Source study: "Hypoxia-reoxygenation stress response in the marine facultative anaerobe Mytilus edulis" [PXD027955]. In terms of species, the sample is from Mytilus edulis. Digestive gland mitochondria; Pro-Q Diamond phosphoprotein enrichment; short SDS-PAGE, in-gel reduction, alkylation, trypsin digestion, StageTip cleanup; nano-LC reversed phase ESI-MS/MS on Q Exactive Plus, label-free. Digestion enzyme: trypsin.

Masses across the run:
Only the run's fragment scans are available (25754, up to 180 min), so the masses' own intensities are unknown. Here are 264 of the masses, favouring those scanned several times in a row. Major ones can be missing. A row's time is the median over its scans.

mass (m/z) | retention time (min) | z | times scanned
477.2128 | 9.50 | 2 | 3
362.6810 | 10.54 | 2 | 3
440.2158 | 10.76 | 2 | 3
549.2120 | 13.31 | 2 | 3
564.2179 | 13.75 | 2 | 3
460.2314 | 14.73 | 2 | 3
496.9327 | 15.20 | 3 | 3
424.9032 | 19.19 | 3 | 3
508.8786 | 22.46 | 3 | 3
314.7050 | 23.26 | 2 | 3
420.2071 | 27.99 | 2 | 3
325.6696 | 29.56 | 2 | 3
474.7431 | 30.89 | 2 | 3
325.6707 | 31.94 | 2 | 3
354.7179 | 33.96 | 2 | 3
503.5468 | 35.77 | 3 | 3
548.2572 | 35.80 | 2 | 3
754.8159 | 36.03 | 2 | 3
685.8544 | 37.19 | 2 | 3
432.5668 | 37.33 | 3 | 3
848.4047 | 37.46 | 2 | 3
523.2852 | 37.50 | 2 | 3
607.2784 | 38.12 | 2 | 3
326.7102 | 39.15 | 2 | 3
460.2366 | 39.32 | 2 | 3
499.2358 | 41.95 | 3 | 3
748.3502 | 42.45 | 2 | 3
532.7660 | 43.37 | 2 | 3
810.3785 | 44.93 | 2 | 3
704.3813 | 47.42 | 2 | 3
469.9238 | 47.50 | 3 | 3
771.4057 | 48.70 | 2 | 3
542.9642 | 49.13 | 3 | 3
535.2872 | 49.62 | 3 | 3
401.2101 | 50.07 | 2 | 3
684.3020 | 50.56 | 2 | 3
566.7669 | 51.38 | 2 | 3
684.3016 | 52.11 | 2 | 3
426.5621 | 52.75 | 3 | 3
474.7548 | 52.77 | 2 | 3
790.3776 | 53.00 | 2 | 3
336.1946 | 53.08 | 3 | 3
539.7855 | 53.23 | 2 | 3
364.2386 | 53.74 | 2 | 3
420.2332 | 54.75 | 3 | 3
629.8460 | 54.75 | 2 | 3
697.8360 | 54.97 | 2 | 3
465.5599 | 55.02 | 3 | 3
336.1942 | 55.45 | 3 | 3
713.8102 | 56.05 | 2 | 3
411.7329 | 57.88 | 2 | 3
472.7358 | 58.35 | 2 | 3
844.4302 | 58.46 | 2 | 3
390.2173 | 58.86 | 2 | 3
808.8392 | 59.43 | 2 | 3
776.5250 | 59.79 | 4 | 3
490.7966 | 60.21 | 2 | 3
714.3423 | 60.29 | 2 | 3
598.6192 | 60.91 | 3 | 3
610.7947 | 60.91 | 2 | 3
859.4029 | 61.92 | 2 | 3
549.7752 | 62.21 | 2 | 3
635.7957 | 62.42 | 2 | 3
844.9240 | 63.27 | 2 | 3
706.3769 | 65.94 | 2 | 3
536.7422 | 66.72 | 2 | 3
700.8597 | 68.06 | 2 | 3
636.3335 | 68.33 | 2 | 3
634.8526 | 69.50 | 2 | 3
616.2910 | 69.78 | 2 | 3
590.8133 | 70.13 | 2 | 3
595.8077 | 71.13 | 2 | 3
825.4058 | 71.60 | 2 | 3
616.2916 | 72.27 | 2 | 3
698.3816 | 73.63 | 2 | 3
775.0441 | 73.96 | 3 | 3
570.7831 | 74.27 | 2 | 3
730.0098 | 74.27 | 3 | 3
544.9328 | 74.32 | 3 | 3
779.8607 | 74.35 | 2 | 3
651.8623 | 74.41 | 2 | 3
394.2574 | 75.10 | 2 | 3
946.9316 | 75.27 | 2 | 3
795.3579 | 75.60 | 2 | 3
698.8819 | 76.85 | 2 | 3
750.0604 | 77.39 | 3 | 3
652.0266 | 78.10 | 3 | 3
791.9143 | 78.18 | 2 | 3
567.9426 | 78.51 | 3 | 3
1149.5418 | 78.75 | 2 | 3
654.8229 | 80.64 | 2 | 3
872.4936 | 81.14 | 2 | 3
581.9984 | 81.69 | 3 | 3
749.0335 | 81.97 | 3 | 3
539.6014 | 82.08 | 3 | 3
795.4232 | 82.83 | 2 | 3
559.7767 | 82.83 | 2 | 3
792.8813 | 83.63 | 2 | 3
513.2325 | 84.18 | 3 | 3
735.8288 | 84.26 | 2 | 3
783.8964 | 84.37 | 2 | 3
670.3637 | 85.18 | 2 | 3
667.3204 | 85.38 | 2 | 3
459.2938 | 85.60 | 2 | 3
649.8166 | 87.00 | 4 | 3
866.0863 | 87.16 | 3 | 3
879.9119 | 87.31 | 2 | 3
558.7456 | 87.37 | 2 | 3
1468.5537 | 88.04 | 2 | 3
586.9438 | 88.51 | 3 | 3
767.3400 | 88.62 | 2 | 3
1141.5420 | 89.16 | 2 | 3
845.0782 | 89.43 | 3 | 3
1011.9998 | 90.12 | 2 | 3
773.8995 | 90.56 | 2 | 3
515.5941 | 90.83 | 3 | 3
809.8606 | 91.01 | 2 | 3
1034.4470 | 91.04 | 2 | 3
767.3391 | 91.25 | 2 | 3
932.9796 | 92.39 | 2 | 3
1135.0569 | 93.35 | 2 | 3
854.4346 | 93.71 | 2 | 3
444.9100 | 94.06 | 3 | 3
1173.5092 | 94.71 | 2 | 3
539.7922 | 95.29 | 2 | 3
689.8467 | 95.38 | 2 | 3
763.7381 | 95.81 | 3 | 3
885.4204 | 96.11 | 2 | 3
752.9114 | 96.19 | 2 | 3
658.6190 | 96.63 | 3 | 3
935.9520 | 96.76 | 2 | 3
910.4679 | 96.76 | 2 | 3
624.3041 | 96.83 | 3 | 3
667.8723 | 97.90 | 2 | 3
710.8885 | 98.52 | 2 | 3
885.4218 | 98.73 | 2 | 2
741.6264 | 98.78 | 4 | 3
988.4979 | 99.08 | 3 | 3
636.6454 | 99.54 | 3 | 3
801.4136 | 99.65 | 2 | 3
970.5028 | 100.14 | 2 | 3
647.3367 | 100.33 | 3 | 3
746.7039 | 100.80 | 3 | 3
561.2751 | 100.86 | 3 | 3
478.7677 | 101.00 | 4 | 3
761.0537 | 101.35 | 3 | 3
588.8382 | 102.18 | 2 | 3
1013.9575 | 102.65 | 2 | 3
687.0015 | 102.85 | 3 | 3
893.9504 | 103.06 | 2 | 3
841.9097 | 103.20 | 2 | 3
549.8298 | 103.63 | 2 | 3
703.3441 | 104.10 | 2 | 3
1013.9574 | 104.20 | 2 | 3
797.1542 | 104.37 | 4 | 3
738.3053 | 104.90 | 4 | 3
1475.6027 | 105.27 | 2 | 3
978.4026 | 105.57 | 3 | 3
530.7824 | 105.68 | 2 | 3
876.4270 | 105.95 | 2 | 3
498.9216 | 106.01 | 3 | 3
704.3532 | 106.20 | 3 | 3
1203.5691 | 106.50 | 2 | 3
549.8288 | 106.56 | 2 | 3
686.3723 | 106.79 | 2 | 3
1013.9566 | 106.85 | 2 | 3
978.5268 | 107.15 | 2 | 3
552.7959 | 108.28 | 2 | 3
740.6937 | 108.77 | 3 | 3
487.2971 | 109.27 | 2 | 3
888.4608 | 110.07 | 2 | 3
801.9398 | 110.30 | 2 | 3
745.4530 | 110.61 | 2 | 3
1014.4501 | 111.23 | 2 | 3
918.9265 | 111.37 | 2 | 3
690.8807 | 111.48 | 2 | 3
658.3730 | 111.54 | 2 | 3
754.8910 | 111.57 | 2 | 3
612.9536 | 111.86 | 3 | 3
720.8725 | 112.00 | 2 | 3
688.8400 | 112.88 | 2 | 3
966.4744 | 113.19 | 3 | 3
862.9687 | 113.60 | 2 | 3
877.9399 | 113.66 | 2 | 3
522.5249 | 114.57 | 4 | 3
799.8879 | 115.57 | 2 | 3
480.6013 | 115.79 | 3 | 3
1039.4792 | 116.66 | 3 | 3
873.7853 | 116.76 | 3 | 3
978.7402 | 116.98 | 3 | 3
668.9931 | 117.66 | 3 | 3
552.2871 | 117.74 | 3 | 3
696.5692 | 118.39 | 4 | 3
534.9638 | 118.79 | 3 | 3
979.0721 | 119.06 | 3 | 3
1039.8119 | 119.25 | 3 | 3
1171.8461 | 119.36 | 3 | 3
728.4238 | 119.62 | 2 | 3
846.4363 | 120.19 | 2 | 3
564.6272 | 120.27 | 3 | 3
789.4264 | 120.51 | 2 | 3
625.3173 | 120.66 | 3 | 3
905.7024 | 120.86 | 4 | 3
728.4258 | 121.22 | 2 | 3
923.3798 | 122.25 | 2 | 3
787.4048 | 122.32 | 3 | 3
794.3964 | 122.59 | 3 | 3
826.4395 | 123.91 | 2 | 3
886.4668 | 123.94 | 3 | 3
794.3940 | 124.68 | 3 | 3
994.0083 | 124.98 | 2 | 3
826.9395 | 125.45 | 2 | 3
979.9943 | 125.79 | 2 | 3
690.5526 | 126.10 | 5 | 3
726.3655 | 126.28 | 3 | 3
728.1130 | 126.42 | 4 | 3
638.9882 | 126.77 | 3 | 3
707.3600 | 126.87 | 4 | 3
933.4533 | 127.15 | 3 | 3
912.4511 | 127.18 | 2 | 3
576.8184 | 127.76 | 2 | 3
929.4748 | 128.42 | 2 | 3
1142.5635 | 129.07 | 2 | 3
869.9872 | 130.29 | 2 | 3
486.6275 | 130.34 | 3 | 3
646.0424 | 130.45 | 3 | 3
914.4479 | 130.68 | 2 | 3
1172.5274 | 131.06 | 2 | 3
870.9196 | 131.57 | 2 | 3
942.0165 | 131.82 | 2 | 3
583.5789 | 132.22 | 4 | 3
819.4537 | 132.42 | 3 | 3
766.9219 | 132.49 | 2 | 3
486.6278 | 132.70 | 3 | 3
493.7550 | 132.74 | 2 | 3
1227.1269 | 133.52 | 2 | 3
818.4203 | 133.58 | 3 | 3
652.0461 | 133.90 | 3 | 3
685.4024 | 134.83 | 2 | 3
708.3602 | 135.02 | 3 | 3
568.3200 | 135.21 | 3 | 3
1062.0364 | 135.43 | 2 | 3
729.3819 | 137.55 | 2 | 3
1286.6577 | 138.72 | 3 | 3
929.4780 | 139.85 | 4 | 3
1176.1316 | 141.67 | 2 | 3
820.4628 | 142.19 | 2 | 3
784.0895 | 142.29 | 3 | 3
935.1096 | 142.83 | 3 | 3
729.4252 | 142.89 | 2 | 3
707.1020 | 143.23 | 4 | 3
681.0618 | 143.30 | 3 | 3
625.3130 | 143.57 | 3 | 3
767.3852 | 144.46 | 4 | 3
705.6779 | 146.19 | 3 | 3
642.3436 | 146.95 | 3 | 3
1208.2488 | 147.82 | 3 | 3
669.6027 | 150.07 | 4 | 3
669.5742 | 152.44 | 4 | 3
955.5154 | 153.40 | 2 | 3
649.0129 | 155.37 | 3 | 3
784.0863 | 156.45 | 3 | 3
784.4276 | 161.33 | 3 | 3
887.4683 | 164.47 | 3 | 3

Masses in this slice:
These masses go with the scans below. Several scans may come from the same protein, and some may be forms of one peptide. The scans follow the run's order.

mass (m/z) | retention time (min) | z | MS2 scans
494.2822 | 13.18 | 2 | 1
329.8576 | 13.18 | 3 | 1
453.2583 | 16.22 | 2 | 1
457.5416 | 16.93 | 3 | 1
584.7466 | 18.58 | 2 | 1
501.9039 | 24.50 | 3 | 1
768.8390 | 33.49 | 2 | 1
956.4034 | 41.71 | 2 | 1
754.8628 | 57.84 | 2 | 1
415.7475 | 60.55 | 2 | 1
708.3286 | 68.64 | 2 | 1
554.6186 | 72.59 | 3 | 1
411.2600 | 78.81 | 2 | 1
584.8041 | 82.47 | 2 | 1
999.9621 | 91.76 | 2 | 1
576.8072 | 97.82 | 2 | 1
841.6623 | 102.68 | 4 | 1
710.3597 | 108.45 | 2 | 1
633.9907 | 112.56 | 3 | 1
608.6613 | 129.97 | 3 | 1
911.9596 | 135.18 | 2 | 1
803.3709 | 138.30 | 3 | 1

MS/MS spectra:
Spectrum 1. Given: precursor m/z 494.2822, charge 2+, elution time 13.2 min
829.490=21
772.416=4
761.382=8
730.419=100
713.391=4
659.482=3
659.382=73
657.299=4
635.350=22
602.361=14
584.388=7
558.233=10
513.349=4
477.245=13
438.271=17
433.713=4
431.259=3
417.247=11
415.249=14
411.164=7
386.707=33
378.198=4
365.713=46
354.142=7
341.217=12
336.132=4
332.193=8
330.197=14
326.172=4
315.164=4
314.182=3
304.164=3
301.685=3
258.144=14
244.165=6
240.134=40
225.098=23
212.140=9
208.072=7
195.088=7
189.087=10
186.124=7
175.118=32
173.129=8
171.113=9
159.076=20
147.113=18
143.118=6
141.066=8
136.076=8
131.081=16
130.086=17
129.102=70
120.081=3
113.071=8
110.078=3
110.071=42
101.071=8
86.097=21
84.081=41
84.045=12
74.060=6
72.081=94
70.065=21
Candidate: GTVAGGKLER (confident)
Peak assignments: {"175.12": "y1", "304.16": "y2", "417.25": "y3", "602.36": "y5", "301.69": "y5++", "659.38": "y6", "330.20": "y6++", "730.42": "y7", "365.71": "y7++", "829.49": "y8", "415.25": "y8++", "159.08": "b2", "258.14": "b3", "713.39": "y7-NH3", "141.07": "b2-H2O", "240.13": "b3-H2O", "131.08": "a2", "143.12": "internal VA-CO", "171.11": "internal VA", "186.12": "internal GK", "314.18": "internal AGGK", "72.08": "Imm-V", "74.06": "Imm-T", "84.05": "Imm-E-H2O", "84.08": "Imm-K-NH3", "86.10": "Imm-L/I"}

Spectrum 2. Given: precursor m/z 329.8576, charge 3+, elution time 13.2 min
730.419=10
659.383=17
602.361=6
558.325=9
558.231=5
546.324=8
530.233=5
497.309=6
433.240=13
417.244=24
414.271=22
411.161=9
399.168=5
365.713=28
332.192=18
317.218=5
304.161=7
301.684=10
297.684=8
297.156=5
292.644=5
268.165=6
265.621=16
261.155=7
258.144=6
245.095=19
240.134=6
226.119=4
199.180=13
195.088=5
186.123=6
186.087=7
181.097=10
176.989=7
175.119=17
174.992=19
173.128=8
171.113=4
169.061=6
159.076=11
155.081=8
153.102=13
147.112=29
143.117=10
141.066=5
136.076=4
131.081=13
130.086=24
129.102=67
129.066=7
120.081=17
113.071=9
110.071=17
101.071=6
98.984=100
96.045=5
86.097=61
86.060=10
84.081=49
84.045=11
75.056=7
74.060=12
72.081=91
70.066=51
The same neutral mass as scan 1, at another charge and at about the same time. Recurring here: scan 1's y1, y2, y3, y5, y5++, y6, y7 and y7++.
Candidate: GTVAGGKLER (confident)
Peak assignments: {"175.12": "y1", "304.16": "y2", "417.24": "y3", "602.36": "y5", "301.68": "y5++", "659.38": "y6", "730.42": "y7", "365.71": "y7++", "159.08": "b2", "258.14": "b3", "141.07": "b2-H2O", "240.13": "b3-H2O", "131.08": "a2", "186.09": "internal AGG", "72.08": "Imm-V", "74.06": "Imm-T", "84.05": "Imm-E-H2O", "84.08": "Imm-K-NH3", "86.10": "Imm-L/I"}

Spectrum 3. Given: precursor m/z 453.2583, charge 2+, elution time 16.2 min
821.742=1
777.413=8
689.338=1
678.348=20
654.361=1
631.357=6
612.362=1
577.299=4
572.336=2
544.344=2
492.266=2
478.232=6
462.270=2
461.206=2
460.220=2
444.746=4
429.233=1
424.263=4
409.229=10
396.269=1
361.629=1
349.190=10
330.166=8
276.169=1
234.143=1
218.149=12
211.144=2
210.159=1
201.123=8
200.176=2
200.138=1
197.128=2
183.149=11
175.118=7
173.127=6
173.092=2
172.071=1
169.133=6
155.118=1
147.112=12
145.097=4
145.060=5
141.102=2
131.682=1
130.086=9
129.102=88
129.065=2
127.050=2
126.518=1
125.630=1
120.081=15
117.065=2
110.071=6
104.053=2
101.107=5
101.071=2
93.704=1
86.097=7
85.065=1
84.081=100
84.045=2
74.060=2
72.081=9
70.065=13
Candidate: KVTVEMAK (confident)
Peak assignments: {"147.11": "y1", "218.15": "y2", "349.19": "y3", "478.23": "y4", "577.30": "y5", "678.35": "y6", "777.41": "y7", "129.10": "y1-H2O", "130.09": "y1-NH3", "200.14": "y2-H2O", "201.12": "y2-NH3", "460.22": "y4-H2O", "461.21": "y4-NH3", "210.16": "b2-H2O", "211.14": "b2-NH3", "101.11": "a1", "200.18": "a2", "444.75": "precursor-NH3++", "330.17": "internal TVE", "429.23": "internal VTVE", "72.08": "Imm-V", "74.06": "Imm-T", "84.05": "Imm-E-H2O", "84.08": "Imm-K-NH3", "104.05": "Imm-M"}

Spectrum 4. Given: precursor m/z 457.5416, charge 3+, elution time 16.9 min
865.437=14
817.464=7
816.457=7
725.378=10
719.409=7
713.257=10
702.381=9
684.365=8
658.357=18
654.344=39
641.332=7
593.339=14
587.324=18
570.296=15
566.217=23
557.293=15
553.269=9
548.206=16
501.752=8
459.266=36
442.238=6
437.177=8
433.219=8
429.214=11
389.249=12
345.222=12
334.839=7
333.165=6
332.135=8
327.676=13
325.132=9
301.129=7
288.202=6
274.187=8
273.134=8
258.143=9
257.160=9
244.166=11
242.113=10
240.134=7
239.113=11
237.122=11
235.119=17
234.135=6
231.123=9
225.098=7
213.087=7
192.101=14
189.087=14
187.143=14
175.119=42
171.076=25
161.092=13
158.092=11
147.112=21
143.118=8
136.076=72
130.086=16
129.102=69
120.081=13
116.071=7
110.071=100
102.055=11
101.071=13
Candidate: HPDSEM[+15.9949]AQNAVR (confident)
Peak assignments: {"175.12": "y1", "274.19": "y2", "345.22": "y3", "459.27": "y4", "587.32": "y5", "658.36": "y6", "235.12": "b2", "437.18": "b4", "566.22": "b5", "713.26": "b6", "158.09": "y1-NH3", "257.16": "y2-NH3", "442.24": "y4-NH3", "570.30": "y5-NH3", "641.33": "y6-NH3", "332.14": "b3-H2O", "548.21": "b5-H2O", "101.07": "Imm-Q", "102.06": "Imm-E", "110.07": "Imm-H"}

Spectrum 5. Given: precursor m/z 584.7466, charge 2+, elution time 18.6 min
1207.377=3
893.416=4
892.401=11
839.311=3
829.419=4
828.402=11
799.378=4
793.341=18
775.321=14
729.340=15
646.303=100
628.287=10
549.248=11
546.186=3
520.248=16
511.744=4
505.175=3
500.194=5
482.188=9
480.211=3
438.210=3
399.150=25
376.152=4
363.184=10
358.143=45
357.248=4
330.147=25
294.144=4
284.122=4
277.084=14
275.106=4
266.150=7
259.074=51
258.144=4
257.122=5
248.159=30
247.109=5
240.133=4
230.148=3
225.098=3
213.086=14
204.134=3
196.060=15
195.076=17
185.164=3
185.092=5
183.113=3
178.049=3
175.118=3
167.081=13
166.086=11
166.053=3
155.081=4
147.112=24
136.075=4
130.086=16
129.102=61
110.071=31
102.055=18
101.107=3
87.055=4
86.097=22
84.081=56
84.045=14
Candidate: EM[+15.9949]VM[+15.9949]PGEDTK (confident)
Peak assignments: {"147.11": "y1", "248.16": "y2", "363.18": "y3", "549.25": "y5", "646.30": "y6", "793.34": "y7", "892.40": "y8", "277.08": "b2", "376.15": "b3", "129.10": "y1-H2O", "130.09": "y1-NH3", "230.15": "y2-H2O", "628.29": "y6-H2O", "729.34": "y7-CH4SO", "775.32": "y7-H2O", "828.40": "y8-CH4SO", "213.09": "b2-CH4SO", "259.07": "b2-H2O", "358.14": "b3-H2O", "505.18": "b4-H2O", "102.06": "a1", "155.08": "internal PG", "247.11": "internal M[+15.9949]V", "284.12": "internal PGE", "399.15": "internal PGED", "500.19": "internal PGEDT", "84.05": "Imm-E-H2O", "84.08": "Imm-K-NH3", "101.11": "Imm-K"}

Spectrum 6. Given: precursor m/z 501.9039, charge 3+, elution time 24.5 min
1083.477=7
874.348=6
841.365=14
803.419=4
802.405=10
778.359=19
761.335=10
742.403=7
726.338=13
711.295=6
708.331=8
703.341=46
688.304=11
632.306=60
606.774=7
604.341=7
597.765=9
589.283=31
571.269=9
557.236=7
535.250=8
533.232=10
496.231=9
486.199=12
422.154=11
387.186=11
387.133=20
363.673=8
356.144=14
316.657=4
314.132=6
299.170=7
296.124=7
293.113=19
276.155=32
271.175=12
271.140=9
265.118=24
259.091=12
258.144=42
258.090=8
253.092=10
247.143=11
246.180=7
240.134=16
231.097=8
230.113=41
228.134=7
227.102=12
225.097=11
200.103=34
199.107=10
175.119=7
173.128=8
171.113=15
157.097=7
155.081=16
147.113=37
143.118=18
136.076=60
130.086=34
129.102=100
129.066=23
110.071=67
Candidate: KYEEIDHSPEEK (confident)
Peak assignments: {"147.11": "y1", "276.16": "y2", "589.28": "y5", "726.34": "y6", "363.67": "y6++", "841.37": "y7", "1083.48": "y9", "606.77": "y10++", "688.30": "y11++", "778.36": "b6", "129.10": "y1-H2O", "130.09": "y1-NH3", "258.14": "y2-H2O", "387.19": "y3-H2O", "571.27": "y5-H2O", "708.33": "y6-H2O", "597.77": "y10-H2O++", "761.34": "b6-NH3", "496.23": "precursor-NH3+++", "296.12": "internal SPE-H2O", "314.13": "internal SPE", "356.14": "internal PEE", "422.15": "internal YEE", "110.07": "Imm-H", "136.08": "Imm-Y"}
Another precursor seems to contribute: AGAVAPC[+57.0215]EVK/2 at m/z 501.26, with b2 129.07, b3 200.10, y2 246.18, b4 299.17, y4 535.25, y5 632.31, y6 703.34, y7 802.41

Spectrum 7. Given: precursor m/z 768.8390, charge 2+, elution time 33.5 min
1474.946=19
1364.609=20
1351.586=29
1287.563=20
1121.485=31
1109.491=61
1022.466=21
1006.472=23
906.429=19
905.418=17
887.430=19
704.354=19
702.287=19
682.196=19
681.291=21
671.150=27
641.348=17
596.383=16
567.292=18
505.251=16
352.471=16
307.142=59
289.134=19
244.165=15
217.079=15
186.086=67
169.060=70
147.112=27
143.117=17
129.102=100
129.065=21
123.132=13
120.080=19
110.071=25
Candidate: GQTEDTNSHFIC[+57.0215]K (confident)
Peak assignments: {"147.11": "y1", "307.14": "y2", "567.29": "y4", "704.35": "y5", "905.42": "y7", "1006.47": "y8", "1351.59": "y11", "186.09": "b2", "129.10": "y1-H2O", "289.13": "y2-H2O", "169.06": "b2-NH3", "217.08": "internal DT", "110.07": "Imm-H", "120.08": "Imm-F", "906.43": "y7 13C"}

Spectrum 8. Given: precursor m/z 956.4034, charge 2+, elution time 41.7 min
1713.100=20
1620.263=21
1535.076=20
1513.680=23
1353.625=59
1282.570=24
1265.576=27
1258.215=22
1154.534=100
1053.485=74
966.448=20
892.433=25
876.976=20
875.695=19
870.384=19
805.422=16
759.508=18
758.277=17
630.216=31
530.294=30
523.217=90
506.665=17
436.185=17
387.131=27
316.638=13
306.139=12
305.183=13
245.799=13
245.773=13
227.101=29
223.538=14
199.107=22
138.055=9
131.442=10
Candidate: GDPEC[+57.0215]AQTSTQTISC[+57.0215]EK (confident)
Peak assignments: {"436.19": "y3", "523.22": "y4", "966.45": "y8", "1053.49": "y9", "1154.53": "y10", "1353.63": "y12", "870.38": "y15++", "630.22": "b6", "758.28": "b7", "1265.58": "y11-NH3", "199.11": "internal PE-CO", "227.10": "internal PE", "387.13": "internal PEC[+57.0215]"}

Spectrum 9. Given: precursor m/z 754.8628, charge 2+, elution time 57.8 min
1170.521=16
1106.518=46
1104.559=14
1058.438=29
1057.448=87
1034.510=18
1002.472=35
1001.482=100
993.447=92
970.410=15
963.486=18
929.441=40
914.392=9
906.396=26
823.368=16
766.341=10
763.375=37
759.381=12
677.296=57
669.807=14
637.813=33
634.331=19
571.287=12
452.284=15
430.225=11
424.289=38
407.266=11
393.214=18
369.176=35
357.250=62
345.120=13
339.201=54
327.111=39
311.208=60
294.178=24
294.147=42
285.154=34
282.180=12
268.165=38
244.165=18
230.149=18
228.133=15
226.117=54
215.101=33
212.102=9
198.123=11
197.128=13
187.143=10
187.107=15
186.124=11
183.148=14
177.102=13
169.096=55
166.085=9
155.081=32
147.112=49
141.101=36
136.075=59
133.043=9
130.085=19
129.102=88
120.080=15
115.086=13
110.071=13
Candidate: LGPALSM[+15.9949]GNC[+57.0215]VVM[+15.9949]K (confident)
Peak assignments: {"147.11": "y1", "294.15": "y2", "393.21": "y3", "823.37": "y7", "970.41": "y8", "1057.45": "y9", "1170.52": "y10", "669.81": "y12++", "268.17": "b3", "339.20": "b4", "452.28": "b5", "129.10": "y1-H2O", "130.09": "y1-NH3", "230.15": "y2-CH4SO", "759.38": "y7-CH4SO", "993.45": "y9-CH4SO", "637.81": "y12-CH4SO++", "311.21": "a4", "424.29": "a5", "226.12": "internal GPA", "282.18": "internal PAL", "133.04": "Imm-C(cam)"}

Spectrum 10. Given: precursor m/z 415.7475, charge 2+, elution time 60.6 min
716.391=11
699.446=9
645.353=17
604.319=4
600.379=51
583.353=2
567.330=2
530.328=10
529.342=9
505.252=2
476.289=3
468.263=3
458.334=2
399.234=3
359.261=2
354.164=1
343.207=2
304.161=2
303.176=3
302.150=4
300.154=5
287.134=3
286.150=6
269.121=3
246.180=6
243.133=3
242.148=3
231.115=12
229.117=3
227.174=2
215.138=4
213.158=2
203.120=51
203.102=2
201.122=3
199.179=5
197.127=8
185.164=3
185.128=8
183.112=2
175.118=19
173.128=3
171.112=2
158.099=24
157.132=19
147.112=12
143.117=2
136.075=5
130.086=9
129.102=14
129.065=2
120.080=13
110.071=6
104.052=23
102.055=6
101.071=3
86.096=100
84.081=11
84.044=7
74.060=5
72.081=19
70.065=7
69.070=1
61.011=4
Candidate: MVALLQR (confident)
Peak assignments: {"175.12": "y1", "303.18": "y2", "529.34": "y4", "600.38": "y5", "699.45": "y6", "231.12": "b2", "302.15": "b3", "286.15": "y2-NH3", "399.23": "y3-NH3", "583.35": "y5-NH3", "203.12": "a2", "143.12": "internal VA-CO", "157.13": "internal AL-CO", "171.11": "internal VA", "185.13": "internal AL", "199.18": "internal LL-CO", "227.17": "internal LL", "242.15": "internal LQ", "72.08": "Imm-V", "84.04": "Imm-Q-NH3", "86.10": "Imm-L/I", "101.07": "Imm-Q", "104.05": "Imm-M"}

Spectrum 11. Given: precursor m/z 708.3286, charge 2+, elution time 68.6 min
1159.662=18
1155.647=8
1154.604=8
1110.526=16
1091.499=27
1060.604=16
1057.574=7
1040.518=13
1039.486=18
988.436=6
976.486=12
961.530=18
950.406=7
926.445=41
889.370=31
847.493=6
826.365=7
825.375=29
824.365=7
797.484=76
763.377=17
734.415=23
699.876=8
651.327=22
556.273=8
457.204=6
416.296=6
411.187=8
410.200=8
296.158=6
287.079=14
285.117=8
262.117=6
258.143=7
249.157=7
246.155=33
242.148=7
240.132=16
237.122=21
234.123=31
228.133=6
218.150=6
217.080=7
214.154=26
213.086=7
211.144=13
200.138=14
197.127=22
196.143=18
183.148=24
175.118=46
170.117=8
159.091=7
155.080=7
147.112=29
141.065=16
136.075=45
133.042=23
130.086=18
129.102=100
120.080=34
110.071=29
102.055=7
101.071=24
Candidate: QLADVGPDYM[+15.9949]YK (probable)
Peak assignments: {"147.11": "y1", "457.20": "y3", "889.37": "y7", "988.44": "y8", "242.15": "b2", "129.10": "y1-H2O", "130.09": "y1-NH3", "556.27": "y4-CH4SO", "825.38": "y7-CH4SO", "296.16": "b3-NH3", "410.20": "b4-H2O", "411.19": "b4-NH3", "101.07": "a1", "214.15": "a2", "136.08": "Imm-Y"}

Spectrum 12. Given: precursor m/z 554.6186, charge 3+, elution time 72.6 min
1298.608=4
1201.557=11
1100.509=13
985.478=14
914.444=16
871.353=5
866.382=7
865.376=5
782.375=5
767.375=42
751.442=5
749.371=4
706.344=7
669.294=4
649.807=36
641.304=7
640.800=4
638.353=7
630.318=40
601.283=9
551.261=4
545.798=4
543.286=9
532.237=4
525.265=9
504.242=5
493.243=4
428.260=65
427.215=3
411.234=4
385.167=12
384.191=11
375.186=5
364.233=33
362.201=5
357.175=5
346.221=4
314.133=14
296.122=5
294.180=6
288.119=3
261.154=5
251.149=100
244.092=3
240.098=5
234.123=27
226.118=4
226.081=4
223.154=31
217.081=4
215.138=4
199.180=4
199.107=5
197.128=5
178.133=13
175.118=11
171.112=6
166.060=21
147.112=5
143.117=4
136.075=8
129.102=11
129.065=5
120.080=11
Candidate: LHLPTDAFHSDGPVR (confident)
Peak assignments: {"175.12": "y1", "428.26": "y4", "543.29": "y5", "630.32": "y6", "767.38": "y7", "384.19": "y7++", "914.44": "y8", "985.48": "y9", "493.24": "y9++", "1100.51": "y10", "1201.56": "y11", "601.28": "y11++", "1298.61": "y12", "649.81": "y12++", "706.34": "y13++", "251.15": "b2", "364.23": "b3", "411.23": "y4-NH3", "749.37": "y7-H2O", "375.19": "y7-H2O++", "640.80": "y12-H2O++", "346.22": "b3-H2O", "223.15": "a2", "171.11": "internal PT-CO", "197.13": "internal PV", "199.11": "internal PT", "217.08": "internal TD", "288.12": "internal TDA", "296.12": "internal PTD-H2O", "314.13": "internal PTD", "385.17": "internal PTDA", "427.22": "internal LPTD", "532.24": "internal PTDAF", "669.29": "internal PTDAFH", "120.08": "Imm-F"}

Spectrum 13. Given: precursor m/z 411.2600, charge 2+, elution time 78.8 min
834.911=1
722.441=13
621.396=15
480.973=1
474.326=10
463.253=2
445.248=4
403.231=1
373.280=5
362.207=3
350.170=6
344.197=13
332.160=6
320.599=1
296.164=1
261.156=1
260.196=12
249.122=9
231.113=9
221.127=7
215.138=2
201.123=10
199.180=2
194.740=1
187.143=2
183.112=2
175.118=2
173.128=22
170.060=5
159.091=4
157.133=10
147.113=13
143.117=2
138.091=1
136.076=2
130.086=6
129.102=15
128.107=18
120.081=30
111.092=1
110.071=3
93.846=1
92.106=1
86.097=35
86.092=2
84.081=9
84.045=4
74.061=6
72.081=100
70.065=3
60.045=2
Candidate: VTFTLLK (probable)
Peak assignments: {"147.11": "y1", "260.20": "y2", "373.28": "y3", "474.33": "y4", "621.40": "y5", "722.44": "y6", "201.12": "b2", "129.10": "y1-H2O", "130.09": "y1-NH3", "183.11": "b2-H2O", "173.13": "a2", "187.14": "internal TL-CO", "215.14": "internal TL", "221.13": "internal TF-CO", "231.11": "internal TF-H2O", "249.12": "internal TF", "332.16": "internal TFT-H2O", "344.20": "internal FTL-H2O", "350.17": "internal TFT", "362.21": "internal FTL", "463.25": "internal TFTL", "72.08": "Imm-V", "74.06": "Imm-T", "84.08": "Imm-K-NH3", "86.10": "Imm-L/I", "120.08": "Imm-F"}

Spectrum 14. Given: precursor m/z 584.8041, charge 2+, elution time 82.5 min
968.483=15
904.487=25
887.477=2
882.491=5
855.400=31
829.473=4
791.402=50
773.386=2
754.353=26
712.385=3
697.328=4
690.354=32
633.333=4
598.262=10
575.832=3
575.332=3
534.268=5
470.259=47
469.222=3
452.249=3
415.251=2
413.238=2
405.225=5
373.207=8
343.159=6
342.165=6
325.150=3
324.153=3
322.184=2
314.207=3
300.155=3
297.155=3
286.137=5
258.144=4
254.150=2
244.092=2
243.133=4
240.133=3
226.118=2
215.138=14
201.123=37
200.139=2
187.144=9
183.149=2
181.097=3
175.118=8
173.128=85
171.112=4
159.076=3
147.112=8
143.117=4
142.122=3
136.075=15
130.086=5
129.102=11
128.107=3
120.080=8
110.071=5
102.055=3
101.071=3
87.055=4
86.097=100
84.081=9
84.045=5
Candidate: SIITGVEM[+15.9949]FR (confident)
Peak assignments: {"175.12": "y1", "322.18": "y2", "469.22": "y3", "598.26": "y4", "697.33": "y5", "754.35": "y6", "855.40": "y7", "968.48": "y8", "201.12": "b2", "314.21": "b3", "415.25": "b4", "405.23": "y3-CH4SO", "534.27": "y4-CH4SO", "633.33": "y5-CH4SO", "690.35": "y6-CH4SO", "791.40": "y7-CH4SO", "904.49": "y8-CH4SO", "173.13": "a2", "159.08": "internal TG", "187.14": "internal IT-CO", "215.14": "internal IT", "240.13": "internal TGV-H2O", "258.14": "internal TGV", "286.14": "internal GVE", "84.05": "Imm-E-H2O", "86.10": "Imm-L/I", "102.06": "Imm-E", "120.08": "Imm-F"}

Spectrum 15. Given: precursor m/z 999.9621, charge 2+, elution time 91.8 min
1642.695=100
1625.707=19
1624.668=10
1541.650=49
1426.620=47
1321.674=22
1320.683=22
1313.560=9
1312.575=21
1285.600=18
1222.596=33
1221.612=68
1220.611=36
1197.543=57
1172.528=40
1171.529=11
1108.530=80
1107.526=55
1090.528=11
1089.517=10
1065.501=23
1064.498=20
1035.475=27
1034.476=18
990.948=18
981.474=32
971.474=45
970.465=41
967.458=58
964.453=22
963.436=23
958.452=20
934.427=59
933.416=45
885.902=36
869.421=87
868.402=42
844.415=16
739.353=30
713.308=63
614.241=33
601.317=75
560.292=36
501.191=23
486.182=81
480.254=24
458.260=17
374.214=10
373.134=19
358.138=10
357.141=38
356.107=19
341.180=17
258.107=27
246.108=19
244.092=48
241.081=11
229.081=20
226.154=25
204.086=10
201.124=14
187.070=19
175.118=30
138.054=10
Candidate: DLKTDNDSEIEC[+57.0215]VASFR (confident)
Peak assignments: {"175.12": "y1", "480.25": "y4", "739.35": "y6", "868.40": "y7", "981.47": "y8", "1197.54": "y10", "1312.58": "y11", "1426.62": "y12", "1541.65": "y13", "1642.70": "y14", "885.90": "y15++", "458.26": "b4", "964.45": "y8-NH3", "1624.67": "y14-H2O", "201.12": "a2", "990.95": "precursor-H2O++"}

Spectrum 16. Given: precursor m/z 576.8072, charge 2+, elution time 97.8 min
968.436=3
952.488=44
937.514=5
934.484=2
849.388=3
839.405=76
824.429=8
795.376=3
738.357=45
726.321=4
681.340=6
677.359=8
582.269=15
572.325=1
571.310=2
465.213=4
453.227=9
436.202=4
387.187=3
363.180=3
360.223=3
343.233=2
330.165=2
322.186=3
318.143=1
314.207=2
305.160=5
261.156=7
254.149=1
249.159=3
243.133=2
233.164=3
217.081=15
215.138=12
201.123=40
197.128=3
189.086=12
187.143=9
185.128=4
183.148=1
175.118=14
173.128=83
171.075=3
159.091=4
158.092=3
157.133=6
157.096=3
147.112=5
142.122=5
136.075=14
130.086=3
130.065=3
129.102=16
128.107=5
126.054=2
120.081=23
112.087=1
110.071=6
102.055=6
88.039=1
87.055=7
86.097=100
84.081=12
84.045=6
Against scan 14, the neutral mass is about 15.99 Da lighter. The peaks in common include that scan's b2, b3, y1 and y2. Shifted by that mass: scan 14's y3 to 453.23, y4 to 582.27, y5 to 681.34, y6 to 738.36, y7 to 839.41.
Candidate: SIITGVEMFR (confident)
Peak assignments: {"175.12": "y1", "322.19": "y2", "453.23": "y3", "582.27": "y4", "681.34": "y5", "738.36": "y6", "839.41": "y7", "952.49": "y8", "201.12": "b2", "314.21": "b3", "158.09": "y1-NH3", "305.16": "y2-NH3", "436.20": "y3-NH3", "934.48": "y8-H2O", "173.13": "a2", "129.10": "internal GV-CO", "157.10": "internal GV", "187.14": "internal IT-CO", "197.13": "internal IT-H2O", "215.14": "internal IT", "387.19": "internal TGVE", "84.05": "Imm-E-H2O", "86.10": "Imm-L/I", "102.06": "Imm-E", "112.09": "Imm-R-NH3", "120.08": "Imm-F"}

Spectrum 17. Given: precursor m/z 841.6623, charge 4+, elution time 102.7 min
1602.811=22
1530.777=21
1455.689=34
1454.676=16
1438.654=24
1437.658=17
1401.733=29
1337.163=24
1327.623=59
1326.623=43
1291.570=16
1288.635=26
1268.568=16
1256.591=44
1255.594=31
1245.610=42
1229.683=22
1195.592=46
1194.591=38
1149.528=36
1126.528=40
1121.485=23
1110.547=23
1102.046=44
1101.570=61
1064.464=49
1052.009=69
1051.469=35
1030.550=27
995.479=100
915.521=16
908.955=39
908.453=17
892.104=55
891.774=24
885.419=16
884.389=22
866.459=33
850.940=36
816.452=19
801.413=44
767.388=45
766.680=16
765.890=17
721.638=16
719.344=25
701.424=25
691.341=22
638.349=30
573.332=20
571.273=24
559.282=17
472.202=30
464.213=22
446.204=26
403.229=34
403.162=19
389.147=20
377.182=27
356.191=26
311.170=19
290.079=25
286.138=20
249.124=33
Candidate: TFQSINPSTGEVIC[+71.0371]DVAEGDKADVDKAVNAAK (probable)
Peak assignments: {"403.23": "y4", "573.33": "y6", "701.42": "y7", "816.45": "y8", "915.52": "y9", "1030.55": "y10", "1101.57": "y11", "1229.68": "y12", "1401.73": "y14", "1530.78": "y15", "765.89": "y15++", "801.41": "y16++", "850.94": "y17++", "908.45": "y18++", "995.48": "y19++", "1052.01": "y20++", "1194.59": "y23++", "1288.64": "y25++", "1337.16": "y26++", "891.77": "y26+++", "249.12": "b2", "377.18": "b3", "464.21": "b4", "691.34": "b6", "446.20": "b4-H2O", "559.28": "b5-H2O", "286.14": "internal PST", "290.08": "internal C[+71.0371]D", "356.19": "internal AVNA", "389.15": "internal C[+71.0371]DV", "403.16": "internal IC[+71.0371]D", "472.20": "internal PSTGE", "571.27": "internal PSTGEV", "892.10": "y26+++ 13C"}

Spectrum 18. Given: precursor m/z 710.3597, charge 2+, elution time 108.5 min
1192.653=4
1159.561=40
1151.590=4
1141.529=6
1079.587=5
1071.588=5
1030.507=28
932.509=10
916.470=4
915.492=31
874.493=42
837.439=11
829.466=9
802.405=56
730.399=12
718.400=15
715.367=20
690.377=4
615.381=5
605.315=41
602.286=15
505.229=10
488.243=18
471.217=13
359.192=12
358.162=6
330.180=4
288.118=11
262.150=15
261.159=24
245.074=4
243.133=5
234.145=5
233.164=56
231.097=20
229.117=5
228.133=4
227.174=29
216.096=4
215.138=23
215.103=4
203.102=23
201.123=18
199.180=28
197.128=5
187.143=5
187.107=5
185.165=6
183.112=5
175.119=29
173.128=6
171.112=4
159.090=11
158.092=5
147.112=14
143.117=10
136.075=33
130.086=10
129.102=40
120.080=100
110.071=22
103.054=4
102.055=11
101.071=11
Candidate: FLEDLSLNPESR (confident)
Peak assignments: {"175.12": "y1", "262.15": "y2", "488.24": "y4", "602.29": "y5", "715.37": "y6", "802.41": "y7", "915.49": "y8", "1030.51": "y9", "1159.56": "y10", "261.16": "b2", "505.23": "b4", "158.09": "y1-NH3", "471.22": "y4-NH3", "1141.53": "b10-NH3", "233.16": "a2", "173.13": "internal LS-CO", "183.11": "internal LS-H2O", "201.12": "internal LS", "215.14": "internal LE-CO", "228.13": "internal LN", "229.12": "internal DL", "243.13": "internal LE", "358.16": "internal LED", "102.06": "Imm-E", "120.08": "Imm-F"}

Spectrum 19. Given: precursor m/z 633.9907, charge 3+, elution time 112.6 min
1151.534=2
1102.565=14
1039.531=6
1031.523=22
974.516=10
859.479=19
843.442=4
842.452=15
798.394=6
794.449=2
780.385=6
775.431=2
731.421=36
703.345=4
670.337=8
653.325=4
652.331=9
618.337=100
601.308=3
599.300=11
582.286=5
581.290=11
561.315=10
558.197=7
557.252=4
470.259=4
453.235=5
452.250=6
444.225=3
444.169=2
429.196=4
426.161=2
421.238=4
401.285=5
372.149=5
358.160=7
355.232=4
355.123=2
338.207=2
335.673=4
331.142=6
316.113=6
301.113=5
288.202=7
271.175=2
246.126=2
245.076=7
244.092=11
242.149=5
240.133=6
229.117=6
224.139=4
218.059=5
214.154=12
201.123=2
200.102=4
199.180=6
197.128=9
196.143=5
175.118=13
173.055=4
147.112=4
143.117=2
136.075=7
Candidate: QILDEAQAGDQIGC[+57.0215]LLR (confident)
Peak assignments: {"175.12": "y1", "288.20": "y2", "401.29": "y3", "561.32": "y4", "618.34": "y5", "731.42": "y6", "859.48": "y7", "1031.52": "y9", "1102.57": "y10", "242.15": "b2", "355.23": "b3", "470.26": "b4", "599.30": "b5", "670.34": "b6", "798.39": "b7", "271.18": "y2-NH3", "601.31": "y5-NH3", "842.45": "y7-NH3", "224.14": "b2-H2O", "338.21": "b3-NH3", "452.25": "b4-H2O", "453.24": "b4-NH3", "581.29": "b5-H2O", "652.33": "b6-H2O", "780.39": "b7-H2O", "1151.53": "b11-H2O", "214.15": "a2", "173.06": "internal GD", "200.10": "internal AQ", "201.12": "internal LD-CO", "218.06": "internal GC[+57.0215]", "229.12": "internal LD", "244.09": "internal DQ", "245.08": "internal DE", "301.11": "internal GDQ", "316.11": "internal DEA", "331.14": "internal IGC[+57.0215]", "358.16": "internal LDE", "372.15": "internal QAGD", "429.20": "internal LDEA", "444.17": "internal DEAQ", "444.23": "internal IGC[+57.0215]L"}

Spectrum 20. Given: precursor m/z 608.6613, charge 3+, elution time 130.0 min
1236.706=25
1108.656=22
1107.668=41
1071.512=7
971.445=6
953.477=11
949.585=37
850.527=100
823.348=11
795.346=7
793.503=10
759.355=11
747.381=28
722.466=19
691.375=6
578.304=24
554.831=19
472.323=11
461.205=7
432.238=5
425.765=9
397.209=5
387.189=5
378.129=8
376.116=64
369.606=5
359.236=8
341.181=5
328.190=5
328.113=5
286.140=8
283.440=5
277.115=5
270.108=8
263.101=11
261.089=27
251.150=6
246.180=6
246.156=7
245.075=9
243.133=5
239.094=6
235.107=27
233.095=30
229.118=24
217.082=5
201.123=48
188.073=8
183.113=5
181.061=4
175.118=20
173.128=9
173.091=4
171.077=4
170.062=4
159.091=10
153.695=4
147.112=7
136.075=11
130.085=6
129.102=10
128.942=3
Candidate: MEDIVEGTVGALHILAR (confident)
Peak assignments: {"175.12": "y1", "246.16": "y2", "359.24": "y3", "472.32": "y4", "722.47": "y6", "793.50": "y7", "850.53": "y8", "425.77": "y8++", "949.59": "y9", "1107.67": "y11", "1236.71": "y12", "261.09": "b2", "376.12": "b3", "233.10": "a2", "173.13": "internal TV-CO", "183.11": "internal TV-H2O", "201.12": "internal TV", "217.08": "internal ED-CO", "229.12": "internal DI", "245.08": "internal ED", "251.15": "internal LH", "286.14": "internal VEG", "387.19": "internal VEGT"}

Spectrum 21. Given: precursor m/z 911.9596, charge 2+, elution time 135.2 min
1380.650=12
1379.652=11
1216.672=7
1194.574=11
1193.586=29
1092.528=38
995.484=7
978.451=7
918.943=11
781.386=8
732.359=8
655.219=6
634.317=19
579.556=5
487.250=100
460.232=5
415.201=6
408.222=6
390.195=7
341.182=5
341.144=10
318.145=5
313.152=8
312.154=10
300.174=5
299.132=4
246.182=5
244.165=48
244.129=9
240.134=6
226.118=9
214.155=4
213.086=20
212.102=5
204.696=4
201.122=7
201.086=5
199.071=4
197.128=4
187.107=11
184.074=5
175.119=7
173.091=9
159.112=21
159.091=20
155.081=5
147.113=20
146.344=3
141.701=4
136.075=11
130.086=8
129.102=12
Candidate: SVGSLWTPDVFFPNEK (probable)
Peak assignments: {"147.11": "y1", "390.20": "y3", "487.25": "y4", "634.32": "y5", "781.39": "y6", "995.48": "y8", "1092.53": "y9", "1193.59": "y10", "1379.65": "y11", "187.11": "b2", "244.13": "b3", "129.10": "y1-H2O", "130.09": "y1-NH3", "978.45": "y8-NH3", "226.12": "b3-H2O", "313.15": "b4-H2O", "159.11": "a2", "201.12": "internal SL", "212.10": "internal PN", "213.09": "internal PD", "312.15": "internal PDV", "341.14": "internal PNE", "159.09": "Imm-W", "1380.65": "y11 13C"}

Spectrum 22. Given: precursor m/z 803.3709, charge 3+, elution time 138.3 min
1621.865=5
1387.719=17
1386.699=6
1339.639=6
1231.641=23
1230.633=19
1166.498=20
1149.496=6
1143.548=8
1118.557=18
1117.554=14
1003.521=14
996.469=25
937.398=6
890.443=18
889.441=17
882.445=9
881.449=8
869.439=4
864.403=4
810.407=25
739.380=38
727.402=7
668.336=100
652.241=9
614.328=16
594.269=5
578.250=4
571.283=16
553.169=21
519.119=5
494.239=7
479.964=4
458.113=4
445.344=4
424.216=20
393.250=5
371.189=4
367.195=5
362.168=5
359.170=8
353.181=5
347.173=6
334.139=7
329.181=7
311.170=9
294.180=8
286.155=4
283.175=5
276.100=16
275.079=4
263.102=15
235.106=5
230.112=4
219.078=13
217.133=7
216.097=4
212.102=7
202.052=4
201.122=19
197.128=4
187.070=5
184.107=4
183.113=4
Candidate: AGTVWVNC[+57.0215]YDVFDAAAPFGGYK (confident)
Peak assignments: {"367.20": "y3", "424.22": "y4", "571.28": "y5", "668.34": "y6", "739.38": "y7", "810.41": "y8", "881.45": "y9", "996.47": "y10", "1143.55": "y11", "230.11": "b3", "329.18": "b4", "614.33": "b6", "1166.50": "b10", "864.40": "y9-NH3", "1339.64": "y13-H2O", "212.10": "b3-H2O", "311.17": "b4-H2O", "183.11": "internal TV-H2O", "187.07": "internal DA", "201.12": "internal TV", "235.11": "internal FD-CO", "263.10": "internal FD", "275.08": "internal NC[+57.0215]", "286.16": "internal VW", "334.14": "internal FDA", "359.17": "internal PFGG", "362.17": "internal DVF", "553.17": "internal NC[+57.0215]YD", "882.45": "y9 13C"}

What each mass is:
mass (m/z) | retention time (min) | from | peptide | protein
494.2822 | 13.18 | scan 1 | GTVAGGKLER | Elongation factor Tu, mitochondrial (A0A8S3QDV1)
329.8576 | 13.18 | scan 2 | GTVAGGKLER | Elongation factor Tu, mitochondrial (A0A8S3QDV1)
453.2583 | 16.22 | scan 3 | KVTVEMAK | Uncharacterized protein (A0A8S3UF80)
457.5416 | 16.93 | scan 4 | HPDSEM[+15.9949]AQNAVR | CTNNB1 (A0A8S3S9Q1)
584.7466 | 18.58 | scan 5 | EM[+15.9949]VM[+15.9949]PGEDTK | Elongation factor Tu, mitochondrial (A0A8S3QDV1)
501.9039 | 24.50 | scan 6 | KYEEIDHSPEEK | Elongation factor Tu, mitochondrial (A0A8S3QDV1)
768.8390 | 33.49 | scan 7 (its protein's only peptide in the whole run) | GQTEDTNSHFIC[+57.0215]K | FLAD1 (A0A8S3S7P2) (rests on one peptide)
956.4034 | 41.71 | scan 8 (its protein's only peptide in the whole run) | GDPEC[+57.0215]AQTSTQTISC[+57.0215]EK | PTN (A0A8S3VQP2) (rests on one peptide)
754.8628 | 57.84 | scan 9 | LGPALSM[+15.9949]GNC[+57.0215]VVM[+15.9949]K | aldehyde dehydrogenase (NAD(+)) (A0A8S3T4E0)
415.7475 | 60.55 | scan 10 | MVALLQR | CTNNB1 (A0A8S3S9Q1)
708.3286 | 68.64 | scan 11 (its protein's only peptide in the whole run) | QLADVGPDYM[+15.9949]YK | GGT1_5 (A0A8S3QVF2) (rests on one peptide)
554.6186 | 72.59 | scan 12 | LHLPTDAFHSDGPVR | Uncharacterized protein (A0A8S3UF80)
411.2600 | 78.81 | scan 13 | VTFTLLK | Elongation factor Tu, mitochondrial (A0A8S3QDV1)
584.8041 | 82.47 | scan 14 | SIITGVEM[+15.9949]FR | Elongation factor Tu, mitochondrial (A0A8S3QDV1)
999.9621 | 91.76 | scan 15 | DLKTDNDSEIEC[+57.0215]VASFR | Uncharacterized protein (A0A8S3UF80)
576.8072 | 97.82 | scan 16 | SIITGVEMFR | Elongation factor Tu, mitochondrial (A0A8S3QDV1)
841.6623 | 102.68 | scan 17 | TFQSINPSTGEVIC[+71.0371]DVAEGDKADVDKAVNAAK | aldehyde dehydrogenase (NAD(+)) (A0A8S3T4E0)
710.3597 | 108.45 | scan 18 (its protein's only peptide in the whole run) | FLEDLSLNPESR | Defective in cullin neddylation protein (A0A8S3T524) (rests on one peptide)
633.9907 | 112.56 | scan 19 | QILDEAQAGDQIGC[+57.0215]LLR | Elongation factor Tu, mitochondrial (A0A8S3QDV1)
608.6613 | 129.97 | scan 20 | MEDIVEGTVGALHILAR | CTNNB1 (A0A8S3S9Q1)
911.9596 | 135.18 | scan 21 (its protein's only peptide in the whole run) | SVGSLWTPDVFFPNEK | GLRA2 (A0A8S3TV94) (rests on one peptide)
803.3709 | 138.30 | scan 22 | AGTVWVNC[+57.0215]YDVFDAAAPFGGYK | aldehyde dehydrogenase (NAD(+)) (A0A8S3T4E0)

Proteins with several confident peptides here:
- Scans 1, 2, 5, 6, 13, 14, 16 and 19: 6 peptides of Elongation factor Tu, mitochondrial (MEDL_8704, A0A8S3QDV1). These scans cover residues 106-117, 286-295, 315-341 and 409-425 of its 481 residues.
- Scans 3, 12 and 15: 3 peptides of Uncharacterized protein (MEDL_53270, A0A8S3UF80). These scans cover residues 138-154, 380-387 and 406-420 of its 458 residues.
- Scans 4, 10 and 20: 3 peptides of CTNNB1 (MEDL_30816, A0A8S3S9Q1). These scans cover residues 163-169, 356-367 and 449-465 of its 686 residues.
- Scans 9, 17 and 22: 3 peptides of aldehyde dehydrogenase (NAD(+)) (MEDL_37064, A0A8S3T4E0). These scans cover residues 56-87, 199-212 and 468-489 of its 520 residues.